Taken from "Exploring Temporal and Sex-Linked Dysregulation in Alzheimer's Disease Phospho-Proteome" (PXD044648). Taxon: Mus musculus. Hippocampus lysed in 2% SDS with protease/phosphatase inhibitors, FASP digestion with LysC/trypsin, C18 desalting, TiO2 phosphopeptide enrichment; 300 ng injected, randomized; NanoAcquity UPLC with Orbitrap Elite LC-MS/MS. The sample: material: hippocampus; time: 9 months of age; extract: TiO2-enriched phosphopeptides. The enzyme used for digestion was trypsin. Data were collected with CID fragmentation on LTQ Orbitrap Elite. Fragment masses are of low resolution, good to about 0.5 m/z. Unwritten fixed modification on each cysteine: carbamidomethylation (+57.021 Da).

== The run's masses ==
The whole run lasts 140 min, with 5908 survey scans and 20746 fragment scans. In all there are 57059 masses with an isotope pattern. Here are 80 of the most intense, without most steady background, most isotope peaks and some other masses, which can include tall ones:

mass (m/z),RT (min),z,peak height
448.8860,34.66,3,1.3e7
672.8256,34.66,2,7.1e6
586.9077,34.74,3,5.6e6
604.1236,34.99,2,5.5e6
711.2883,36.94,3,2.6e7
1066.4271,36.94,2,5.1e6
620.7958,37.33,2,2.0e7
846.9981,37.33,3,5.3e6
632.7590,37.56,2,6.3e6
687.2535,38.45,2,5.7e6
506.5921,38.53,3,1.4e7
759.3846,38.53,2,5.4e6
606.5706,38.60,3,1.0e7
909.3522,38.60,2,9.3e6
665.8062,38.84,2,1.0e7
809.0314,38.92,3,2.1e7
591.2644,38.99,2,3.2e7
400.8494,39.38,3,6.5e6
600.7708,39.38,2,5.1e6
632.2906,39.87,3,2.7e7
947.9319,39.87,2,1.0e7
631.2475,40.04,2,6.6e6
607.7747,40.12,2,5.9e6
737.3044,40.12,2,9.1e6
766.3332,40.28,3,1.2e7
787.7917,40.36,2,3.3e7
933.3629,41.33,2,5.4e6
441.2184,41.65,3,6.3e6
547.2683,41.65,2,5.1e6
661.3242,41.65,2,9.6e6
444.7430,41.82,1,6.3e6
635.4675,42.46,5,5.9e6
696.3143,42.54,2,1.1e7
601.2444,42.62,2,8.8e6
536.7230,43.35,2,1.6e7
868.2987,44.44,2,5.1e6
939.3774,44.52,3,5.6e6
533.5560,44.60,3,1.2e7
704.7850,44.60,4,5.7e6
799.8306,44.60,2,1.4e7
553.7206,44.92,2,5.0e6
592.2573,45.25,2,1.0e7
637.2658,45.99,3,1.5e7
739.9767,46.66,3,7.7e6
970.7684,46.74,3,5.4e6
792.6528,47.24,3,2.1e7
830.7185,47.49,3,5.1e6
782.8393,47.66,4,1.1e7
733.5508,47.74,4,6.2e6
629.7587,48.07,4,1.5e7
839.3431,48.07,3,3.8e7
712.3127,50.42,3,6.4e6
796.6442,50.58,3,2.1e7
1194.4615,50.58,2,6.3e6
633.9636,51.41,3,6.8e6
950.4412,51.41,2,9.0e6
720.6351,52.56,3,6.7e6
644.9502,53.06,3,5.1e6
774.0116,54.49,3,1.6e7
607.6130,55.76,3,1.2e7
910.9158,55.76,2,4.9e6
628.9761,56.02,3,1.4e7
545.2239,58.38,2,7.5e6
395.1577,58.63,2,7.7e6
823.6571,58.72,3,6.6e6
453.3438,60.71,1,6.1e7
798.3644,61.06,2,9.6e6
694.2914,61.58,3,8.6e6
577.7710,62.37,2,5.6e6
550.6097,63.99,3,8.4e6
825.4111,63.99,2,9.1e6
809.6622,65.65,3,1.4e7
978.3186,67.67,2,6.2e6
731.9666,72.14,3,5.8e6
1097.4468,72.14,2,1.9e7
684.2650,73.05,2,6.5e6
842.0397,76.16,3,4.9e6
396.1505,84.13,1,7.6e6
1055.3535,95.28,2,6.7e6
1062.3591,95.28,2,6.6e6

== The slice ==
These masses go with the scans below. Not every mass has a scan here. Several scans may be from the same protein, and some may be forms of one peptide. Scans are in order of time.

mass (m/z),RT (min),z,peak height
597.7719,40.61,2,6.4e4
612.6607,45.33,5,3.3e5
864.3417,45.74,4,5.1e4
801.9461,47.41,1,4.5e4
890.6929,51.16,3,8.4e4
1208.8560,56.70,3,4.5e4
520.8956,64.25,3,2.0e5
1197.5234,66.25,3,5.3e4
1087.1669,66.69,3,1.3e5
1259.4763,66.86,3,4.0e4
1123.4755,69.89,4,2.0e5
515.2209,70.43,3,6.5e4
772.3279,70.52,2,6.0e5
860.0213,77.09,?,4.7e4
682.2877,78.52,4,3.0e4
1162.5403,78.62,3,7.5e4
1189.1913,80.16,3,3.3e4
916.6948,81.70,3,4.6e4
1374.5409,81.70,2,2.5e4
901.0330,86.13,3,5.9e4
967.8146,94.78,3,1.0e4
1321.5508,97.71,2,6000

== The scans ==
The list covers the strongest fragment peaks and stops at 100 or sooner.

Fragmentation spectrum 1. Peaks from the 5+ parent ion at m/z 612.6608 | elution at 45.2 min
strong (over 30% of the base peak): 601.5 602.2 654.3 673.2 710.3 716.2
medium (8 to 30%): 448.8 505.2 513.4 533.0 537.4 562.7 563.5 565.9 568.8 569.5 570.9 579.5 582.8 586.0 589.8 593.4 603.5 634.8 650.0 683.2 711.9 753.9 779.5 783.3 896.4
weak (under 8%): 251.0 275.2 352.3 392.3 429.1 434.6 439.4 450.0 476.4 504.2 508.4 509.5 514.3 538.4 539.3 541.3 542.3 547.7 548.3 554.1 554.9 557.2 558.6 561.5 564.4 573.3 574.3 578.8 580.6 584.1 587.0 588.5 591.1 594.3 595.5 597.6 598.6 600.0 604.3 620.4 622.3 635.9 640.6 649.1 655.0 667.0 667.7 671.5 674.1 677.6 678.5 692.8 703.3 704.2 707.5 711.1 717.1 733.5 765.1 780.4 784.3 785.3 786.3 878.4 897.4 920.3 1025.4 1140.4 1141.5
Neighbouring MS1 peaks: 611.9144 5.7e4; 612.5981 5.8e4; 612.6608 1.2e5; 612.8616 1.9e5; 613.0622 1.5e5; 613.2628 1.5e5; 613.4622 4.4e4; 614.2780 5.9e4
Ion assignments: y7 783.3; y9 2+ +KN 513.4; b10 2+ 602.2; precursor-H3PO4 5+ 593.4
Proposed peptide: WKTS(+79.97)FEEGTGECEVFS(+79.97)KNHPAPFSK (very low, 10%) / WKTSFEEGT(+79.97)GECEVFS(+79.97)KNHPAPFSK (very low, 10%) / WKT(+79.97)SFEEGTGECEVFS(+79.97)KNHPAPFSK (very low, 5%) / anything else (moderate, 75%)
From: Heat shock 70 kDa protein 4L (Hspa4l, P48722), if the peptide is right

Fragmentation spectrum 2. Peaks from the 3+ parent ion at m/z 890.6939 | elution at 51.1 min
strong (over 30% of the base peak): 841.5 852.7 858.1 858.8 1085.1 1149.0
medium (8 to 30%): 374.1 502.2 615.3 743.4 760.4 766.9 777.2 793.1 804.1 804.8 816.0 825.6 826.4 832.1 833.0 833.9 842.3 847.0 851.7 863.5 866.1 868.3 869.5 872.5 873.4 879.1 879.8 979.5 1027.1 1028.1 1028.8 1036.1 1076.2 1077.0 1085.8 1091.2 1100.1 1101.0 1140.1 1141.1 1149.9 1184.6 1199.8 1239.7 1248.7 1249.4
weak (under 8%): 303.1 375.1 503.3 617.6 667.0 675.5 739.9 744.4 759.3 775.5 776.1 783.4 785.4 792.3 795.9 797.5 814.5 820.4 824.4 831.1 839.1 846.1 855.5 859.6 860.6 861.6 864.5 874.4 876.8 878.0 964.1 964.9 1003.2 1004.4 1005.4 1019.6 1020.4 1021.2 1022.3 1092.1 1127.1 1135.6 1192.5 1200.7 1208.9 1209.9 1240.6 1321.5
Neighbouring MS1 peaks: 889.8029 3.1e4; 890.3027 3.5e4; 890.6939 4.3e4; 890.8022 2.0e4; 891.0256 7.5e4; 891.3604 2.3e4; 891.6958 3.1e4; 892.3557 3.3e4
Ion assignments: y2 +QR 303.1; y3 +A 374.1; y4 +Q 502.2; y5 +L 615.3; y6 +Q 743.4; y11 2+ 675.5; y12 2+ +E 739.9; y13 2+ +D 797.5; b10 1192.5; b11 +E 1321.5; b17 2+ 1028.8; b18 2+ +L 1085.1; b19 2+ +Q 1149.0; b20 2+ +A 1184.6; y7-H2O 872.5; b13-H2O 2+ 766.9; b18-H3PO4 2+ 1036.1; b19-H3PO4 2+ 1100.1; b19-H2O 2+ 1140.1; b20-H3PO4 2+ 1135.6; b9-H3PO4 or b17-H3PO4 2+ 979.5; b21 2+ or y21-H2O 2+ 1248.7; precursor-H3PO4 3+ 858.1; y3 iso1 375.1; y6 iso1 744.4; y7-H2O iso1 873.4
Proposed peptide: RPS(+79.97)PDDDLTDEDNDDM(+15.99)QLQAQR (high, 90%) / RPSPDDDLT(+79.97)DEDNDDM(+15.99)QLQAQR (very low, 5%)
From: E3 ubiquitin-protein ligase NEDD4 (Nedd4, P46935)

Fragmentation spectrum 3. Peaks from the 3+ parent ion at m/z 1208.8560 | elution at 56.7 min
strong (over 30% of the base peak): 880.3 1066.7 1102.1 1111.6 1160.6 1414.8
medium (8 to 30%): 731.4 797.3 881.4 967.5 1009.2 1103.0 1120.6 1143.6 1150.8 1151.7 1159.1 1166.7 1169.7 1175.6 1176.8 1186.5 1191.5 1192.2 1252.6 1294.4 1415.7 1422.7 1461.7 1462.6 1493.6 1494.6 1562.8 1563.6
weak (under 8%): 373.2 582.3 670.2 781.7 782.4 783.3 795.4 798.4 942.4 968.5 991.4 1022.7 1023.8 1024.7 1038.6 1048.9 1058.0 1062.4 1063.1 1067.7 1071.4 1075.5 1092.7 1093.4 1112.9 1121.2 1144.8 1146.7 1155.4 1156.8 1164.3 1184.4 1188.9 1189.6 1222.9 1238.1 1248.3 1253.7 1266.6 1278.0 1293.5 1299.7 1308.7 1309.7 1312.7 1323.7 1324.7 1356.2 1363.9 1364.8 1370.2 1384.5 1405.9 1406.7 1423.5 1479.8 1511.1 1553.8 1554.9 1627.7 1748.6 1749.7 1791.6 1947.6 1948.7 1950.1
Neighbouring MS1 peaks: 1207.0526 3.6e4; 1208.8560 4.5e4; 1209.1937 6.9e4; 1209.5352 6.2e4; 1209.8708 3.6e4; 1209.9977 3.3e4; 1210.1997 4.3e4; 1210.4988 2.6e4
Ion assignments: y7 783.3; y8 +P 880.3; y13 1461.7; y13 2+ 731.4; y14 2+ +Q 795.4; y20 2+ 1066.7; y21 2+ +A 1102.1; y22 2+ +E 1166.7; y27 2+ 1414.8; b8 797.3; b13 1293.5; b14 +E 1422.7; b15 +A 1493.6; b26 2+ 1308.7; y8-H3PO4 782.4; y9-H2O 991.4; y12-H3PO4 1266.6; y15-H3PO4 or y30 2+ 1562.8; b8 iso1 798.4; y8 iso1 881.4; b14 iso1 1423.5; y13 iso1 1462.6; b15 iso1 1494.6
Proposed peptide: DGQAEPAQPEQAAEAPAESSAQPNQLEPGASS(+79.97)PER (moderate, 70%) / DGQAEPAQPEQAAEAPAESSAQPNQLEPGAS(+79.97)SPER (very low, 20%)
From: Zinc finger and BTB domain-containing protein 20 (Zbtb20, Q8K0L9)

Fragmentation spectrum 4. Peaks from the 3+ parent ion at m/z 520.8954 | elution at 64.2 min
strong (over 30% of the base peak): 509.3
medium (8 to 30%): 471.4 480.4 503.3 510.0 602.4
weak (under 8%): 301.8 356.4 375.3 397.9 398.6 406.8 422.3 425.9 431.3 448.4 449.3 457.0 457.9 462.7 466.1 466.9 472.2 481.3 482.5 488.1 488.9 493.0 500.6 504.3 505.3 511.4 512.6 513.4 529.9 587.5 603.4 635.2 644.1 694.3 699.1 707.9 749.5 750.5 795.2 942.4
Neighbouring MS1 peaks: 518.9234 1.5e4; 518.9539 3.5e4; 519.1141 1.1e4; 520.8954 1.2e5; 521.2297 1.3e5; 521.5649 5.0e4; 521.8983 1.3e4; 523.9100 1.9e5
Ion assignments: y4 503.3; y5 +V 602.4; y5 2+ 301.8; y6 +F 749.5; y6 2+ 375.3; y7 2+ +T 425.9; b6 2+ 406.8; b7 2+ +F 480.4; b7-H3PO4 2+ 431.3; b7-H2O 2+ 471.4; y4 iso1 504.3; y5 iso1 603.4
Proposed peptide: QHS(+79.97)YDTFVDLQK (low, 55%) / QHSY(+79.97)DTFVDLQK (low, 45%)
From: Glutamate receptor ionotropic, NMDA 2B (Grin2b, Q01097)

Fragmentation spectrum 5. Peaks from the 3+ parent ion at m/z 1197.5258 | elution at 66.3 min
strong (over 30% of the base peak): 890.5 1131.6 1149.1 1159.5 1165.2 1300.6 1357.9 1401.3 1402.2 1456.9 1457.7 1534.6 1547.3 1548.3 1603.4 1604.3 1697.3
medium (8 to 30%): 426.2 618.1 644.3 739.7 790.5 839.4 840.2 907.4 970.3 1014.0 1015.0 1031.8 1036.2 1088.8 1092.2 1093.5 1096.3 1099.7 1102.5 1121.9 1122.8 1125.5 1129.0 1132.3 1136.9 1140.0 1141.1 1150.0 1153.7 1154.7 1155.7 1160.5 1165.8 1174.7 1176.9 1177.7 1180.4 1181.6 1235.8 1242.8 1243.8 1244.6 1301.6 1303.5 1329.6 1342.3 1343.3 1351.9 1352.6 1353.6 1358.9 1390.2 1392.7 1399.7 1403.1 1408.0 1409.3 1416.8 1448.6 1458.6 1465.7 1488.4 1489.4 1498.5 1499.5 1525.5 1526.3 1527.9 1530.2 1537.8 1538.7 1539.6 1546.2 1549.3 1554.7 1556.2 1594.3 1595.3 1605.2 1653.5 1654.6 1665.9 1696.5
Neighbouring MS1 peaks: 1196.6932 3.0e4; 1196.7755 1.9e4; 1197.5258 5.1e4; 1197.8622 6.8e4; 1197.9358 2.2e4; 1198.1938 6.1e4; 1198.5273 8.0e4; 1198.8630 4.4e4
Ion assignments: y4 426.2; y8 890.5; y16 2+ 839.4; y18 2+ +CT 970.3; y21 2+ +SES 1121.9; y23 2+ +DE 1243.8; y25 2+ +DL 1357.9; y26 2+ +S 1401.3; y29 2+ +LYQ 1603.4; y31 2+ +SV 1696.5; y31 3+ 1131.6; b26 2+ 1399.7; b6-H2O 644.3; b29-H3PO4 2+ 1534.6; b7 or y16-H3PO4 2+ 790.5; precursor-H3PO4 3+ 1165.2
Proposed peptide: AQSVLYQSDLDESESCTAEDGATSRPLSS(+79.97)PPGR (low, 60%) / AQSVLYQSDLDESESCTAEDGATSRPLS(+79.97)SPPGR (very low, 25%) / anything else (very low, 15%)
From: Adhesion G protein-coupled receptor L1 (Adgrl1, Q80TR1)

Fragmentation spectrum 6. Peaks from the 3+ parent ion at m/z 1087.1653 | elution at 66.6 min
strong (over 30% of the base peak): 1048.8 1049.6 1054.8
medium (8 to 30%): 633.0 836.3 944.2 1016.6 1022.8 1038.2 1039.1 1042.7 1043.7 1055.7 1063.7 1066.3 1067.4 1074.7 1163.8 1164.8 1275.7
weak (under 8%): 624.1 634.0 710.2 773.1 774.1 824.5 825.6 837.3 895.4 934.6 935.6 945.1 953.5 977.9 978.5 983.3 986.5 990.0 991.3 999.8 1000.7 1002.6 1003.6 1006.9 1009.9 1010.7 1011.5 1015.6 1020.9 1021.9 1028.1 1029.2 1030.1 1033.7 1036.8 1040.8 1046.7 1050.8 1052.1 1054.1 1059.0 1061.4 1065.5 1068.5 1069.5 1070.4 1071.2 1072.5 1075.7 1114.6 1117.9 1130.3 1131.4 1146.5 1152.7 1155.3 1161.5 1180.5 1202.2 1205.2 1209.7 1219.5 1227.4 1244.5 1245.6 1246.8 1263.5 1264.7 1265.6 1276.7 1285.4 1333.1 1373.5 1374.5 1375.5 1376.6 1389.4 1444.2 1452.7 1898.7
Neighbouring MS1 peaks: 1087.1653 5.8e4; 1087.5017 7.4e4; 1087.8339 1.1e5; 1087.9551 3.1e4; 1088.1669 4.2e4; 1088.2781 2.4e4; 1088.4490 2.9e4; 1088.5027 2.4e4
Ion assignments: y7 824.5; y8 +E 953.5; y11 +PLT 1264.7; y11 2+ 633.0; y16 2+ 944.2; y20 2+ 1163.8; y22 2+ +GS(+79.97) 1275.7; y23 2+ +D 1333.1; b6 710.2; b10 1130.3; b11 +N 1244.5; b12 +E 1373.5; y18-H3PO4 2+ 1016.6; b8-H3PO4 836.3; b11-H3PO4 1146.5; b18-H2O 2+ or b18-NH3 2+ 1038.2; precursor-H3PO4 3+ 1054.8; y7 iso1 825.6; b8-H3PO4 iso1 837.3; b11 iso1 1245.6; y11 iso1 1265.6; b12 iso1 1374.5
Proposed peptide: ITNHEDGS(+79.97)PVNEPNETT(+79.97)PLTEPEKLPLK (moderate, 75%) / ITNHEDGS(+79.97)PVNEPNET(+79.97)TPLTEPEKLPLK (very low, 20%)
From: Neural cell adhesion molecule 2 (Ncam2, O35136)

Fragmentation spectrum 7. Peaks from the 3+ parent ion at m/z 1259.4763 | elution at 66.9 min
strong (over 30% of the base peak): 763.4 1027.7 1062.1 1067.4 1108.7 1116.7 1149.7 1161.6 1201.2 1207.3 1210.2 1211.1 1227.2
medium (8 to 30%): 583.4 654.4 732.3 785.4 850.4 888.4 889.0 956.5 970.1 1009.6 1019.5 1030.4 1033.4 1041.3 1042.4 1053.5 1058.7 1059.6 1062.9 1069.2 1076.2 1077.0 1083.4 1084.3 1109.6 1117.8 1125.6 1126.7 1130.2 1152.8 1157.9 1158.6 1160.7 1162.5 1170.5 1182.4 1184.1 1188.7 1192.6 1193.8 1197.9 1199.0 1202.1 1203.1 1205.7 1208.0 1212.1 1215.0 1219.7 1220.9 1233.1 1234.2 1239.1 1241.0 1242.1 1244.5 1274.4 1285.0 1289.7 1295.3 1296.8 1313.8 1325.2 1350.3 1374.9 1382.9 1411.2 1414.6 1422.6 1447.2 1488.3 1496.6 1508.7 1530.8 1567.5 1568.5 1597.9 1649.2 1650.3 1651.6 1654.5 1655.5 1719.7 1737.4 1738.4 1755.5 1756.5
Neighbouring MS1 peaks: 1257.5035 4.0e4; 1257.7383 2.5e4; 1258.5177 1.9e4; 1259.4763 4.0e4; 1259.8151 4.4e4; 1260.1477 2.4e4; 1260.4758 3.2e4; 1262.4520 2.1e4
Ion assignments: y5 583.4; y6 +A 654.4; y7 +M 785.4; y10 +GQL 1083.4; y11 +S 1170.5; y13 +ED 1414.6; y17 2+ 970.1; y19 2+ +PS 1062.1; y20 2+ +E 1126.7; y21 2+ +D 1184.1; y23 2+ +PQ 1296.8; y24 2+ +G 1325.2; b9 1041.3; b14 2+ 763.4; b15 +E 1654.5; b27 2+ 1496.6; b10-H3PO4 1030.4; precursor-H3PO4 3+ 1227.2; b15 iso1 1655.5
Proposed peptide: VTDCGS(+79.97)PEDSGPQDEPSYCNSEDSGQLMASYEGK (moderate, 80%) / VT(+79.97)DCGSPEDSGPQDEPSYCNSEDSGQLMASYEGK (very low, 5%) / anything else (very low, 15%)
From: Non-lysosomal glucosylceramidase (Gba2, Q69ZF3)

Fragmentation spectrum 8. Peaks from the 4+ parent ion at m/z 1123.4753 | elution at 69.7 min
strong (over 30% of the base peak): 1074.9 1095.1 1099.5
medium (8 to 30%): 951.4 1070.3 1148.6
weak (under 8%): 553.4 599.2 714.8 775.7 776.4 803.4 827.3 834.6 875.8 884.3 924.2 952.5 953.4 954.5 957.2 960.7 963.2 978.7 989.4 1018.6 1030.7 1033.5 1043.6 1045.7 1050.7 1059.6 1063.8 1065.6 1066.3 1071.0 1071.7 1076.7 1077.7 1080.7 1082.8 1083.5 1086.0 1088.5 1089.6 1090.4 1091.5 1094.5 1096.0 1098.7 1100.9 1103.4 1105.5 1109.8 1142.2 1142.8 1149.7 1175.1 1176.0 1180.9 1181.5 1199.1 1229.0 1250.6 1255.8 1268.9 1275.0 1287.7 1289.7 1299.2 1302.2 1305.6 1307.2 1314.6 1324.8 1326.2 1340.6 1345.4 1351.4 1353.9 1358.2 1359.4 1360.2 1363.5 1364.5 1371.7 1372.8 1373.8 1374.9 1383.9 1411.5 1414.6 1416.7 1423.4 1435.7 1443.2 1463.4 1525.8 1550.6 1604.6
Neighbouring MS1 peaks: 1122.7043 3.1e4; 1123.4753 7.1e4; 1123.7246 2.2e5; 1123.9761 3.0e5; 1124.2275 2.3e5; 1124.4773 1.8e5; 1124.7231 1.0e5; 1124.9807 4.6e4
Ion assignments: y16 2+ 924.2; b9 951.4; y29 3+ or a11 1148.6; b9 iso1 952.5
Proposed peptide: KDVPLGPEDPKEEDGS(+79.97)FDYSDEDNKPLQGS(+79.97)QTS(+79.97)LDGTIK (very low, 10%) / KDVPLGPEDPKEEDGSFDYS(+79.97)DEDNKPLQGS(+79.97)QTS(+79.97)LDGTIK (very low, 5%) / KDVPLGPEDPKEEDGS(+79.97)FDYSDEDNKPLQGSQTS(+79.97)LDGT(+79.97)IK (very low, 5%) / KDVPLGPEDPKEEDGS(+79.97)FDYS(+79.97)DEDNKPLQGS(+79.97)QTSLDGTIK (very low, 5%) / anything else (moderate, 75%)
From: Neurofascin (Nfasc, Q810U3), if the peptide is right

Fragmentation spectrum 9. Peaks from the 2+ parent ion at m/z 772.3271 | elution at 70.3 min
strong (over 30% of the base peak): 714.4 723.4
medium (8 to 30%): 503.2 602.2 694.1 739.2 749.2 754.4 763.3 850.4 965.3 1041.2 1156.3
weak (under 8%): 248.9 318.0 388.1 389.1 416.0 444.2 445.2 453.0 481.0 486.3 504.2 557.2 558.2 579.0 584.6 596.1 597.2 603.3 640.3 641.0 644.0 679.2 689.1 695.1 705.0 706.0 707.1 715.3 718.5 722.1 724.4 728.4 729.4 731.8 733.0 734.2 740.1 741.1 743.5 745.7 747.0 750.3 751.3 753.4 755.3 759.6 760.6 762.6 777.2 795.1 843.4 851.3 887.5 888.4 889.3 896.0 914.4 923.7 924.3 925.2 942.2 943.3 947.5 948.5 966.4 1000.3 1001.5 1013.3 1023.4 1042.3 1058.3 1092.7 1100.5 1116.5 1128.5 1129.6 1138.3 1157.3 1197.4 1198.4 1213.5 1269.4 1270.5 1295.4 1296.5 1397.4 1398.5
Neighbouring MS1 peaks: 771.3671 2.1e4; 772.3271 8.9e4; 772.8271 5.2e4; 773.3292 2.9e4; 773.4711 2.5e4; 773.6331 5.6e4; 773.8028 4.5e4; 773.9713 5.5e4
Ion assignments: y3 +LQK 388.1; y4 +D 503.2; y5 +V 602.2; y6 +F 749.2; y7 +T 850.4; y8 +D 965.3; y9 +Y 1128.5; y10 +S(+79.97) 1295.4; b2 +(-17.03)-QH 248.9; b4 +S(+79.97)Y 579.0; b5 +D 694.1; b6 +T 795.1; b7 +F 942.2; b8 +V 1041.2; b9 +D 1156.3; b10 +L 1269.4; b11 +Q 1397.4; b3-H3PO4 318.0; b4-H3PO4 481.0; b5-H3PO4 596.1; b7-H2O 924.3; b8-H3PO4 943.3; b9-H3PO4 1058.3; b9-H2O 1138.3; precursor-H3PO4 2+ 723.4; precursor-H2O 2+ 763.3; y3 iso1 389.1; y4 iso1 504.2; b5-H3PO4 iso1 597.2; y5 iso1 603.3; b5 iso1 695.1; y6 iso1 750.3; y7 iso1 851.3; y8 iso1 966.4; b8 iso1 1042.3; y9 iso1 1129.6; b9 iso1 1157.3; b10 iso1 1270.5; y10 iso1 1296.5; b11 iso1 1398.5
Proposed peptide: (-17.03)-QHS(+79.97)YDTFVDLQK (very high, 98%)
From: Glutamate receptor ionotropic, NMDA 2B (Grin2b, Q01097)

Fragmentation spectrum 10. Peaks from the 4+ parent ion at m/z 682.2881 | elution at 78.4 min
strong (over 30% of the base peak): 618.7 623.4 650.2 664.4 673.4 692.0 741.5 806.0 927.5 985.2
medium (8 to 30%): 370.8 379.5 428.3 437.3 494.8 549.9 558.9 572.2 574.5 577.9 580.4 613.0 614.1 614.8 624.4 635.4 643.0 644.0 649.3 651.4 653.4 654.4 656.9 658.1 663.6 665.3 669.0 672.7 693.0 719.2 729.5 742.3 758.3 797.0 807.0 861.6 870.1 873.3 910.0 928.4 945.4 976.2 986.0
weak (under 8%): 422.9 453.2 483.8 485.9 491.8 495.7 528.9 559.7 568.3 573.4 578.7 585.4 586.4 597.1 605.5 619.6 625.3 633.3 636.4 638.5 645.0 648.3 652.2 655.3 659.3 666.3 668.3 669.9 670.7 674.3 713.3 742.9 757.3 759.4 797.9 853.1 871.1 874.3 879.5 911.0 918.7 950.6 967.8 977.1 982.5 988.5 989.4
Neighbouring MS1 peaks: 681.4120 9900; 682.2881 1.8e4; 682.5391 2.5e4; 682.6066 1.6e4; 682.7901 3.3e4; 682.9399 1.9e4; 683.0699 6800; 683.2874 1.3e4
Ion assignments: y9 2+ 577.9; y11 2+ +LD 692.0; y12 2+ +V 741.5; y13 2+ +E 806.0; y14 2+ +Q 870.1; y15 2+ +D 927.5; y15 3+ 618.7; y16 2+ +D 985.2; b6 572.2; b7 +W 758.3; b8 +D 873.3; b8 2+ 437.3; b9 +D 988.5; b10 2+ +Q 558.9; b11 2+ +E 623.4; b13 2+ +VL 729.5; b9 2+ or y12 3+ 494.8; b6 iso1 573.4; b7 iso1 759.4; b8 iso1 874.3
Proposed peptide: GRADGDWDDQEVLDYFS(+79.97)DKESAK (low, 40%) / GRADGDWDDQEVLDY(+79.97)FSDKESAK (very low, 30%) / GRADGDWDDQEVLDYFSDKES(+79.97)AK (very low, 30%)
From: Bcl-2-associated transcription factor 1 (Bclaf1, Q8K019)

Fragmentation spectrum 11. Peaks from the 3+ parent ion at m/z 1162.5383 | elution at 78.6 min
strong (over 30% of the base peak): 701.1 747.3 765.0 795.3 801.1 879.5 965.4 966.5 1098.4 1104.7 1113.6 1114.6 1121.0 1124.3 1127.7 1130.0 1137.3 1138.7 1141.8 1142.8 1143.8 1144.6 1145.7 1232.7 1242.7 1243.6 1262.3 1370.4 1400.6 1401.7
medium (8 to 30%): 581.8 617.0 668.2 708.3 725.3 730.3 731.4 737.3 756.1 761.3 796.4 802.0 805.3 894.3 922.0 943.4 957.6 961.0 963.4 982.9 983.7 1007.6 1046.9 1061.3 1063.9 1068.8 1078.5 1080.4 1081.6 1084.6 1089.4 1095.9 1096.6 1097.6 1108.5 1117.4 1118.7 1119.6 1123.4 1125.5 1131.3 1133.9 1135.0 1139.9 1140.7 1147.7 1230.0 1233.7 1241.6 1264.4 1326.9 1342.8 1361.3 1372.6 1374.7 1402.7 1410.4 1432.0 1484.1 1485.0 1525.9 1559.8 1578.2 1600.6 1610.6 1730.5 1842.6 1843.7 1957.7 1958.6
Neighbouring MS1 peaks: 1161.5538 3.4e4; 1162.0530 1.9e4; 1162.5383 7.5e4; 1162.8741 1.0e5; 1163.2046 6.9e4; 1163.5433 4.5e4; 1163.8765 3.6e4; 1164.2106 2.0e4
Ion assignments: y7 708.3; y8 +S 795.3; y9 +V 894.3; y10 +A 965.4; y13 +APV 1232.7; y13 2+ 617.0; y15 +PA 1400.6; y15 2+ 701.1; y16 2+ +Q 765.0; y19 2+ +ELD 943.4; y20 2+ +Q 1007.6; y21 2+ +L 1063.9; y22 2+ +S(+79.97) 1147.7; y24 2+ +DN 1262.3; y25 2+ +E 1326.9; y26 2+ +S 1370.4; y28 2+ +DI 1484.1; b7 747.3; b9 +SE 963.4; b14 1600.6; b16 2+ +EL 922.0; b17 +D 1957.7; b20 2+ +QPA 1127.7; b29 2+ 1525.9; y26-H2O 2+ 1361.3; b7-NH3 730.3; b13-H3PO4 1374.7; b20-H2O 2+ 1118.7; b10 or b20-H3PO4 2+ 1078.5; precursor-H3PO4 3+ 1130.0; y8 iso1 796.4; y10 iso1 966.5; y13 iso1 1233.7; y15 iso1 1401.7; b17 iso1 1958.6
Proposed peptide: AGNLYDISEDNS(+79.97)LQELDQPAAPVAVSSNASTTK (high, 95%)
From: Glutamate receptor ionotropic, NMDA 2B (Grin2b, Q01097)

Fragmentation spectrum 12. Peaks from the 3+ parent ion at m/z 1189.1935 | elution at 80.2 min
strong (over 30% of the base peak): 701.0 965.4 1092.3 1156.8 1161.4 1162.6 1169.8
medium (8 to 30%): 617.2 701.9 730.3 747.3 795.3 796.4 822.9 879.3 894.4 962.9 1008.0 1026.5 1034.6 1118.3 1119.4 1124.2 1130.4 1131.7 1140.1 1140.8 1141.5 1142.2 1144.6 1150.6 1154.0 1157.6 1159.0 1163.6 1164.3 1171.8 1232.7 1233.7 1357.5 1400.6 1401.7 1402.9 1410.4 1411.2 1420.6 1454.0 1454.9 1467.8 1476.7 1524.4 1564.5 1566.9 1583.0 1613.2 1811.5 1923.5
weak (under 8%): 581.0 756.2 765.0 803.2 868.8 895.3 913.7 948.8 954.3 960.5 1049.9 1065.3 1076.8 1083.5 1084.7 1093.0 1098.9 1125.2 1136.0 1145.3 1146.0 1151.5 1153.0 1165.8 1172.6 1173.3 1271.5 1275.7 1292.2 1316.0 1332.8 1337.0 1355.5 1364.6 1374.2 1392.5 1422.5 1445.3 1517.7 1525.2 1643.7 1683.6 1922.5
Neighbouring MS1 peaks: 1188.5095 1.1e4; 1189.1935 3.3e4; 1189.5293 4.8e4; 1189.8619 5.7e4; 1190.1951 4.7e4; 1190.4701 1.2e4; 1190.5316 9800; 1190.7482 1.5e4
Relative to scan 11, this peptide measures about 79.97 Da heavier. Shared peaks include scan 11's b7, y8, y9, y10, y15, y15 2+ and y16 2+. Moved by the same mass, divided by the ion's charge: that scan's y26 2+ to 1410.4, y28 2+ to 1524.4.
Ion assignments: y8 795.3; y9 +V 894.4; y10 +A 965.4; y12 +PV 1161.4; y15 +PAA 1400.6; y15 2+ 701.0; y16 2+ +Q 765.0; y17 +D 1643.7; y17 2+ 822.9; y18 2+ +L 879.3; y26 2+ 1410.4; y28 2+ +DI 1524.4; b7 747.3; b16 1922.5; y30-H3PO4 2+ 1613.2; b7-NH3 730.3; b18-H3PO4 2+ 1034.6; b20-H3PO4 2+ 1118.3; b21-H3PO4 2+ 1154.0; b26-H2O 2+ 1420.6; b6-NH3 or y13 2+ 617.2; precursor-H3PO4 3+ 1156.8; y8 iso1 796.4; y15 iso1 1401.7; b16 iso1 1923.5
Proposed peptide: AGNLYDIS(+79.97)EDNS(+79.97)LQELDQPAAPVAVSSNASTTK (high, 85%) / anything else (very low, 15%)
From: Glutamate receptor ionotropic, NMDA 2B (Grin2b, Q01097)

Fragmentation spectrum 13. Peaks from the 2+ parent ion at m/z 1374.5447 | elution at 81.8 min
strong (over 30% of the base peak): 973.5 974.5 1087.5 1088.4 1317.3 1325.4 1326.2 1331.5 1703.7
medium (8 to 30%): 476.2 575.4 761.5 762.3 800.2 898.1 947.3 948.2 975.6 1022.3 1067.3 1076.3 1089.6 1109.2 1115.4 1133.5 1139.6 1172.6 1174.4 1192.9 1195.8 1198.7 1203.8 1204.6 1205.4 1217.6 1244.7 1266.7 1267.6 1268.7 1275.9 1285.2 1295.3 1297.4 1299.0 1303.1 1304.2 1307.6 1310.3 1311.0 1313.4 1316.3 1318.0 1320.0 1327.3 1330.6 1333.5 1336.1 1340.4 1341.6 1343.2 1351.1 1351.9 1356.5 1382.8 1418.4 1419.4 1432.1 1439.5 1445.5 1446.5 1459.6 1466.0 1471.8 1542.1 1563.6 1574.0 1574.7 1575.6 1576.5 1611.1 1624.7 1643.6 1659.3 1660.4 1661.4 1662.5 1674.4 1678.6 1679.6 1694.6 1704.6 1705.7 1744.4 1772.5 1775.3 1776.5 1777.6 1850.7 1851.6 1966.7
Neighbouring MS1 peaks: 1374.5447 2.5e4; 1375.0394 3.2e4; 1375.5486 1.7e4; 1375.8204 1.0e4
Ion assignments: y4 476.2; y5 +V 575.4; y6 +W 761.5; y8 +PD 973.5; y9 +N 1087.5; y11 +NE 1330.6; y12 +D 1445.5; y13 +E 1574.7; y14 +E 1703.7; y15 +F 1850.7; y21 2+ 1318.0; b7 898.1; b9 +FE 1174.4; b11 +ED 1418.4; b13 +NE 1661.4; b7-H3PO4 800.2; b8-H3PO4 947.3; b9-H3PO4 1076.3; b10-H3PO4 1205.4; b13-H3PO4 1563.6; b13-H2O 1643.6; precursor-H3PO4 2+ 1325.4; b8-H3PO4 iso1 948.2; y8 iso1 974.5; y9 iso1 1088.4; b11 iso1 1419.4; y13 iso1 1575.6; b13 iso1 1662.5; y14 iso1 1704.6
Proposed peptide: LDEEDT(+79.97)DFEEDNENPDWVSELK (very high, 99%)
From: Serine/threonine-protein kinase Nek3 (Nek3, Q9R0A5)

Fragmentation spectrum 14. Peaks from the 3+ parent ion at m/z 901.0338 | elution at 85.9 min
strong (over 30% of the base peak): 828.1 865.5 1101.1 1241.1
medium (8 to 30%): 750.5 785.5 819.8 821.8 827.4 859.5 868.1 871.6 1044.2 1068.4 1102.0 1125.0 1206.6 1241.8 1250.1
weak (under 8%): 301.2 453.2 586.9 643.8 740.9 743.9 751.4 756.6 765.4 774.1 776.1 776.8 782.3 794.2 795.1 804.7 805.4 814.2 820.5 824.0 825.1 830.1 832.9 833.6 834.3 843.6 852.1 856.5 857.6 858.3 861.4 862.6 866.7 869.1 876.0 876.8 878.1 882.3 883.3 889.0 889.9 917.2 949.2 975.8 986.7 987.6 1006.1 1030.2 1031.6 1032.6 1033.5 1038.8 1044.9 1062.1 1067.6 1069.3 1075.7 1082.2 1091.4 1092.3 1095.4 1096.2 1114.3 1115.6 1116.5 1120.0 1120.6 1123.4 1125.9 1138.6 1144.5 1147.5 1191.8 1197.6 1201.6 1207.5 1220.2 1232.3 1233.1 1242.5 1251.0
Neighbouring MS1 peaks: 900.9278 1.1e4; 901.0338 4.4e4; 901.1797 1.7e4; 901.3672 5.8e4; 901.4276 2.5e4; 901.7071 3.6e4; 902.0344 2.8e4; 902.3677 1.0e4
Ion assignments: y4 453.2; b19 2+ 1068.4; b20 2+ +I 1125.0; b21 2+ +Y 1206.6; b22 2+ +S 1250.1; b14-H2O 2+ 785.5; b22-H2O 2+ 1241.1
Proposed peptide: DKEETEGNES(+79.97)SEATS(+79.97)PVNAIYSLA (very low, 30%) / DKEET(+79.97)EGNESSEATS(+79.97)PVNAIYSLA (very low, 25%) / DKEETEGNESS(+79.97)EATS(+79.97)PVNAIYSLA (very low, 25%) / DKEET(+79.97)EGNESSEAT(+79.97)SPVNAIYSLA (very low, 5%) / anything else (very low, 15%)
From: Neurofascin (Nfasc, Q810U3)

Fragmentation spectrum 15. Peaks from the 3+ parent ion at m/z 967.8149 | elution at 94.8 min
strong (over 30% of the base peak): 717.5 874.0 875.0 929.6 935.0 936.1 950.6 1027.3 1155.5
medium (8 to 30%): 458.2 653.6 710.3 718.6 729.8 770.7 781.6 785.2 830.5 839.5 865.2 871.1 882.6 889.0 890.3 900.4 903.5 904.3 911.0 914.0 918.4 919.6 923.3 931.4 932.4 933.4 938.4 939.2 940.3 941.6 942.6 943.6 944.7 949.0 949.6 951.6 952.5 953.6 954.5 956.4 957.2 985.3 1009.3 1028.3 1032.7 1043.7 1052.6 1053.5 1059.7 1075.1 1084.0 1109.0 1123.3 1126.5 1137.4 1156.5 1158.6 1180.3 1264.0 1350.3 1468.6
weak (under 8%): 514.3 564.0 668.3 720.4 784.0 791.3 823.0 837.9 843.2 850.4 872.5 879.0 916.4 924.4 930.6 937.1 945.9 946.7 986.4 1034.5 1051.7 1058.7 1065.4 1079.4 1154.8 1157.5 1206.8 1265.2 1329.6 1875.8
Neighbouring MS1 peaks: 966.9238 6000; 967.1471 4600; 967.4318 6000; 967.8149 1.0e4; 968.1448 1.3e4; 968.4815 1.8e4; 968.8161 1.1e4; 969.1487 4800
Ion assignments: y9 1027.3; y9 2+ 514.3; y10 +V 1126.5; y10 2+ 564.0; y13 2+ +PPL 717.5; y15 2+ +PE 830.5; y16 2+ +S 874.0; y21 2+ 1123.3; b8 872.5; b11 +IGI 1155.5; b14 +SPE 1468.6; b18 2+ 938.4; y9-H2O 1009.3; y13-H3PO4 2+ 668.3; b16-H2O 2+ 823.0; b26-H3PO4 2+ 1329.6; y15-H3PO4 2+ or y14 2+ 781.6; precursor-H3PO4 3+ 935.0; y9 iso1 1028.3; b11 iso1 1156.5
Proposed peptide: ETEALLQSIGISPEPPLVPTPM(+15.99)S(+79.97)PSSK (low, 50%) / ETEALLQSIGISPEPPLVPT(+79.97)PM(+15.99)SPSSK (very low, 25%) / ETEALLQSIGISPEPPLVPTPM(+15.99)SPS(+79.97)SK (very low, 10%) / ETEALLQSIGISPEPPLVPTPM(+15.99)SPSS(+79.97)K (very low, 5%)
From: Cytoplasmic dynein 1 intermediate chain 1 (Dync1i1, O88485)

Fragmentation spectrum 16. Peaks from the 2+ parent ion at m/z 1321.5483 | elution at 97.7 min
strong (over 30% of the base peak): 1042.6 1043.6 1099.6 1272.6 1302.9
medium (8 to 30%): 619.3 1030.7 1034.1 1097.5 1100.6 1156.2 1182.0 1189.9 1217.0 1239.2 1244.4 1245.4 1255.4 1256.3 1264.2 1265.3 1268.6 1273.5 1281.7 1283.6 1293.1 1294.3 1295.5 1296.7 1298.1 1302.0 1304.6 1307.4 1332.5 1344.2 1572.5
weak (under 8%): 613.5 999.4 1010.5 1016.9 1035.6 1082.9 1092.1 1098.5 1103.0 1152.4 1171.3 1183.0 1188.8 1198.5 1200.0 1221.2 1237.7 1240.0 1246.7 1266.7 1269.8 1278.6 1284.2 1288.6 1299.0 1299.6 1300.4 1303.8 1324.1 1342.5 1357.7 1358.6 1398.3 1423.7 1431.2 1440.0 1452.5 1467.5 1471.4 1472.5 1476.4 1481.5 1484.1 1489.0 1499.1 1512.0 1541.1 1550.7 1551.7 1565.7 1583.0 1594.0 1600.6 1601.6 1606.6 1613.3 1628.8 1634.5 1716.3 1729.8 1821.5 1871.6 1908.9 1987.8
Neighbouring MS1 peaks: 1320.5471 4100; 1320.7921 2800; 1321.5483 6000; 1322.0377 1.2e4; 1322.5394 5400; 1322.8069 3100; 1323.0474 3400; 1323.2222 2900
Ion assignments: y5 619.3; y8 +DYI 1010.5; y9 +S 1097.5; y10 +F 1244.4; y11 +L 1357.7; y17 2+ 1042.6; y18 2+ +N 1099.6; b9 1171.3; precursor-H3PO4 2+ 1272.6; y9 iso1 1098.5; y10 iso1 1245.4
Proposed peptide: S(+79.97)YNNPPCEENLFSDYISEVER (very high, 98%)
From: Glutamate receptor ionotropic, NMDA 2B (Grin2b, Q01097)

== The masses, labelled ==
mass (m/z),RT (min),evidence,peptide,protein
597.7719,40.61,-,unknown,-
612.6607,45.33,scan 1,WKTS(+79.97)FEEGTGECEVFS(+79.97)KNHPAPFSK (only a guess),"Hspa4l, if the peptide is right"
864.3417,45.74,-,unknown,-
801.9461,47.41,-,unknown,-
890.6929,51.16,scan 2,RPS(+79.97)PDDDLTDEDNDDM(+15.99)QLQAQR (site uncertain),Nedd4
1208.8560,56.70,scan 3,DGQAEPAQPEQAAEAPAESSAQPNQLEPGASS(+79.97)PER (site uncertain),Zbtb20
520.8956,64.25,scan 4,QHS(+79.97)YDTFVDLQK (site uncertain),Grin2b
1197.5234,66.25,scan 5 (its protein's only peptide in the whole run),AQSVLYQSDLDESESCTAEDGATSRPLSS(+79.97)PPGR (site uncertain),Adgrl1 (rests on one peptide)
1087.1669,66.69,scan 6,ITNHEDGS(+79.97)PVNEPNETT(+79.97)PLTEPEKLPLK (site uncertain),Ncam2
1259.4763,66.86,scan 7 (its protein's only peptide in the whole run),VTDCGS(+79.97)PEDSGPQDEPSYCNSEDSGQLMASYEGK (site uncertain),Gba2 (rests on one peptide)
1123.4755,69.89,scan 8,KDVPLGPEDPKEEDGS(+79.97)FDYSDEDNKPLQGS(+79.97)QTS(+79.97)LDGTIK (only a guess),"Nfasc, if the peptide is right"
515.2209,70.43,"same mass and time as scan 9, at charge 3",(-17.03)-QHS(+79.97)YDTFVDLQK,Grin2b
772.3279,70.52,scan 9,(-17.03)-QHS(+79.97)YDTFVDLQK,Grin2b
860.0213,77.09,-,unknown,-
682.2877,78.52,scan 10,GRADGDWDDQEVLDYFS(+79.97)DKESAK (site uncertain),Bclaf1
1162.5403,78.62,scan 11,AGNLYDISEDNS(+79.97)LQELDQPAAPVAVSSNASTTK,Grin2b
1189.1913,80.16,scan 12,AGNLYDIS(+79.97)EDNS(+79.97)LQELDQPAAPVAVSSNASTTK,Grin2b
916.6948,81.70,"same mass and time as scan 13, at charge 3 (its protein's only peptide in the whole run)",LDEEDT(+79.97)DFEEDNENPDWVSELK,Nek3 (rests on one peptide)
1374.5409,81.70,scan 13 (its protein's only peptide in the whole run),LDEEDT(+79.97)DFEEDNENPDWVSELK,Nek3 (rests on one peptide)
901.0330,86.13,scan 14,DKEETEGNES(+79.97)SEATS(+79.97)PVNAIYSLA (site uncertain),Nfasc
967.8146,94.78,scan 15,ETEALLQSIGISPEPPLVPTPM(+15.99)S(+79.97)PSSK (site uncertain),Dync1i1
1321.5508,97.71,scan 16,S(+79.97)YNNPPCEENLFSDYISEVER,Grin2b

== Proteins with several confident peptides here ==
- Scans 4, 9, 11, 12 and 16: 3 peptides of Glutamate receptor ionotropic, NMDA 2B (Grin2b, Q01097). These scans cover residues 948-968, 1248-1280 and 1301-1312 of its 1482 residues.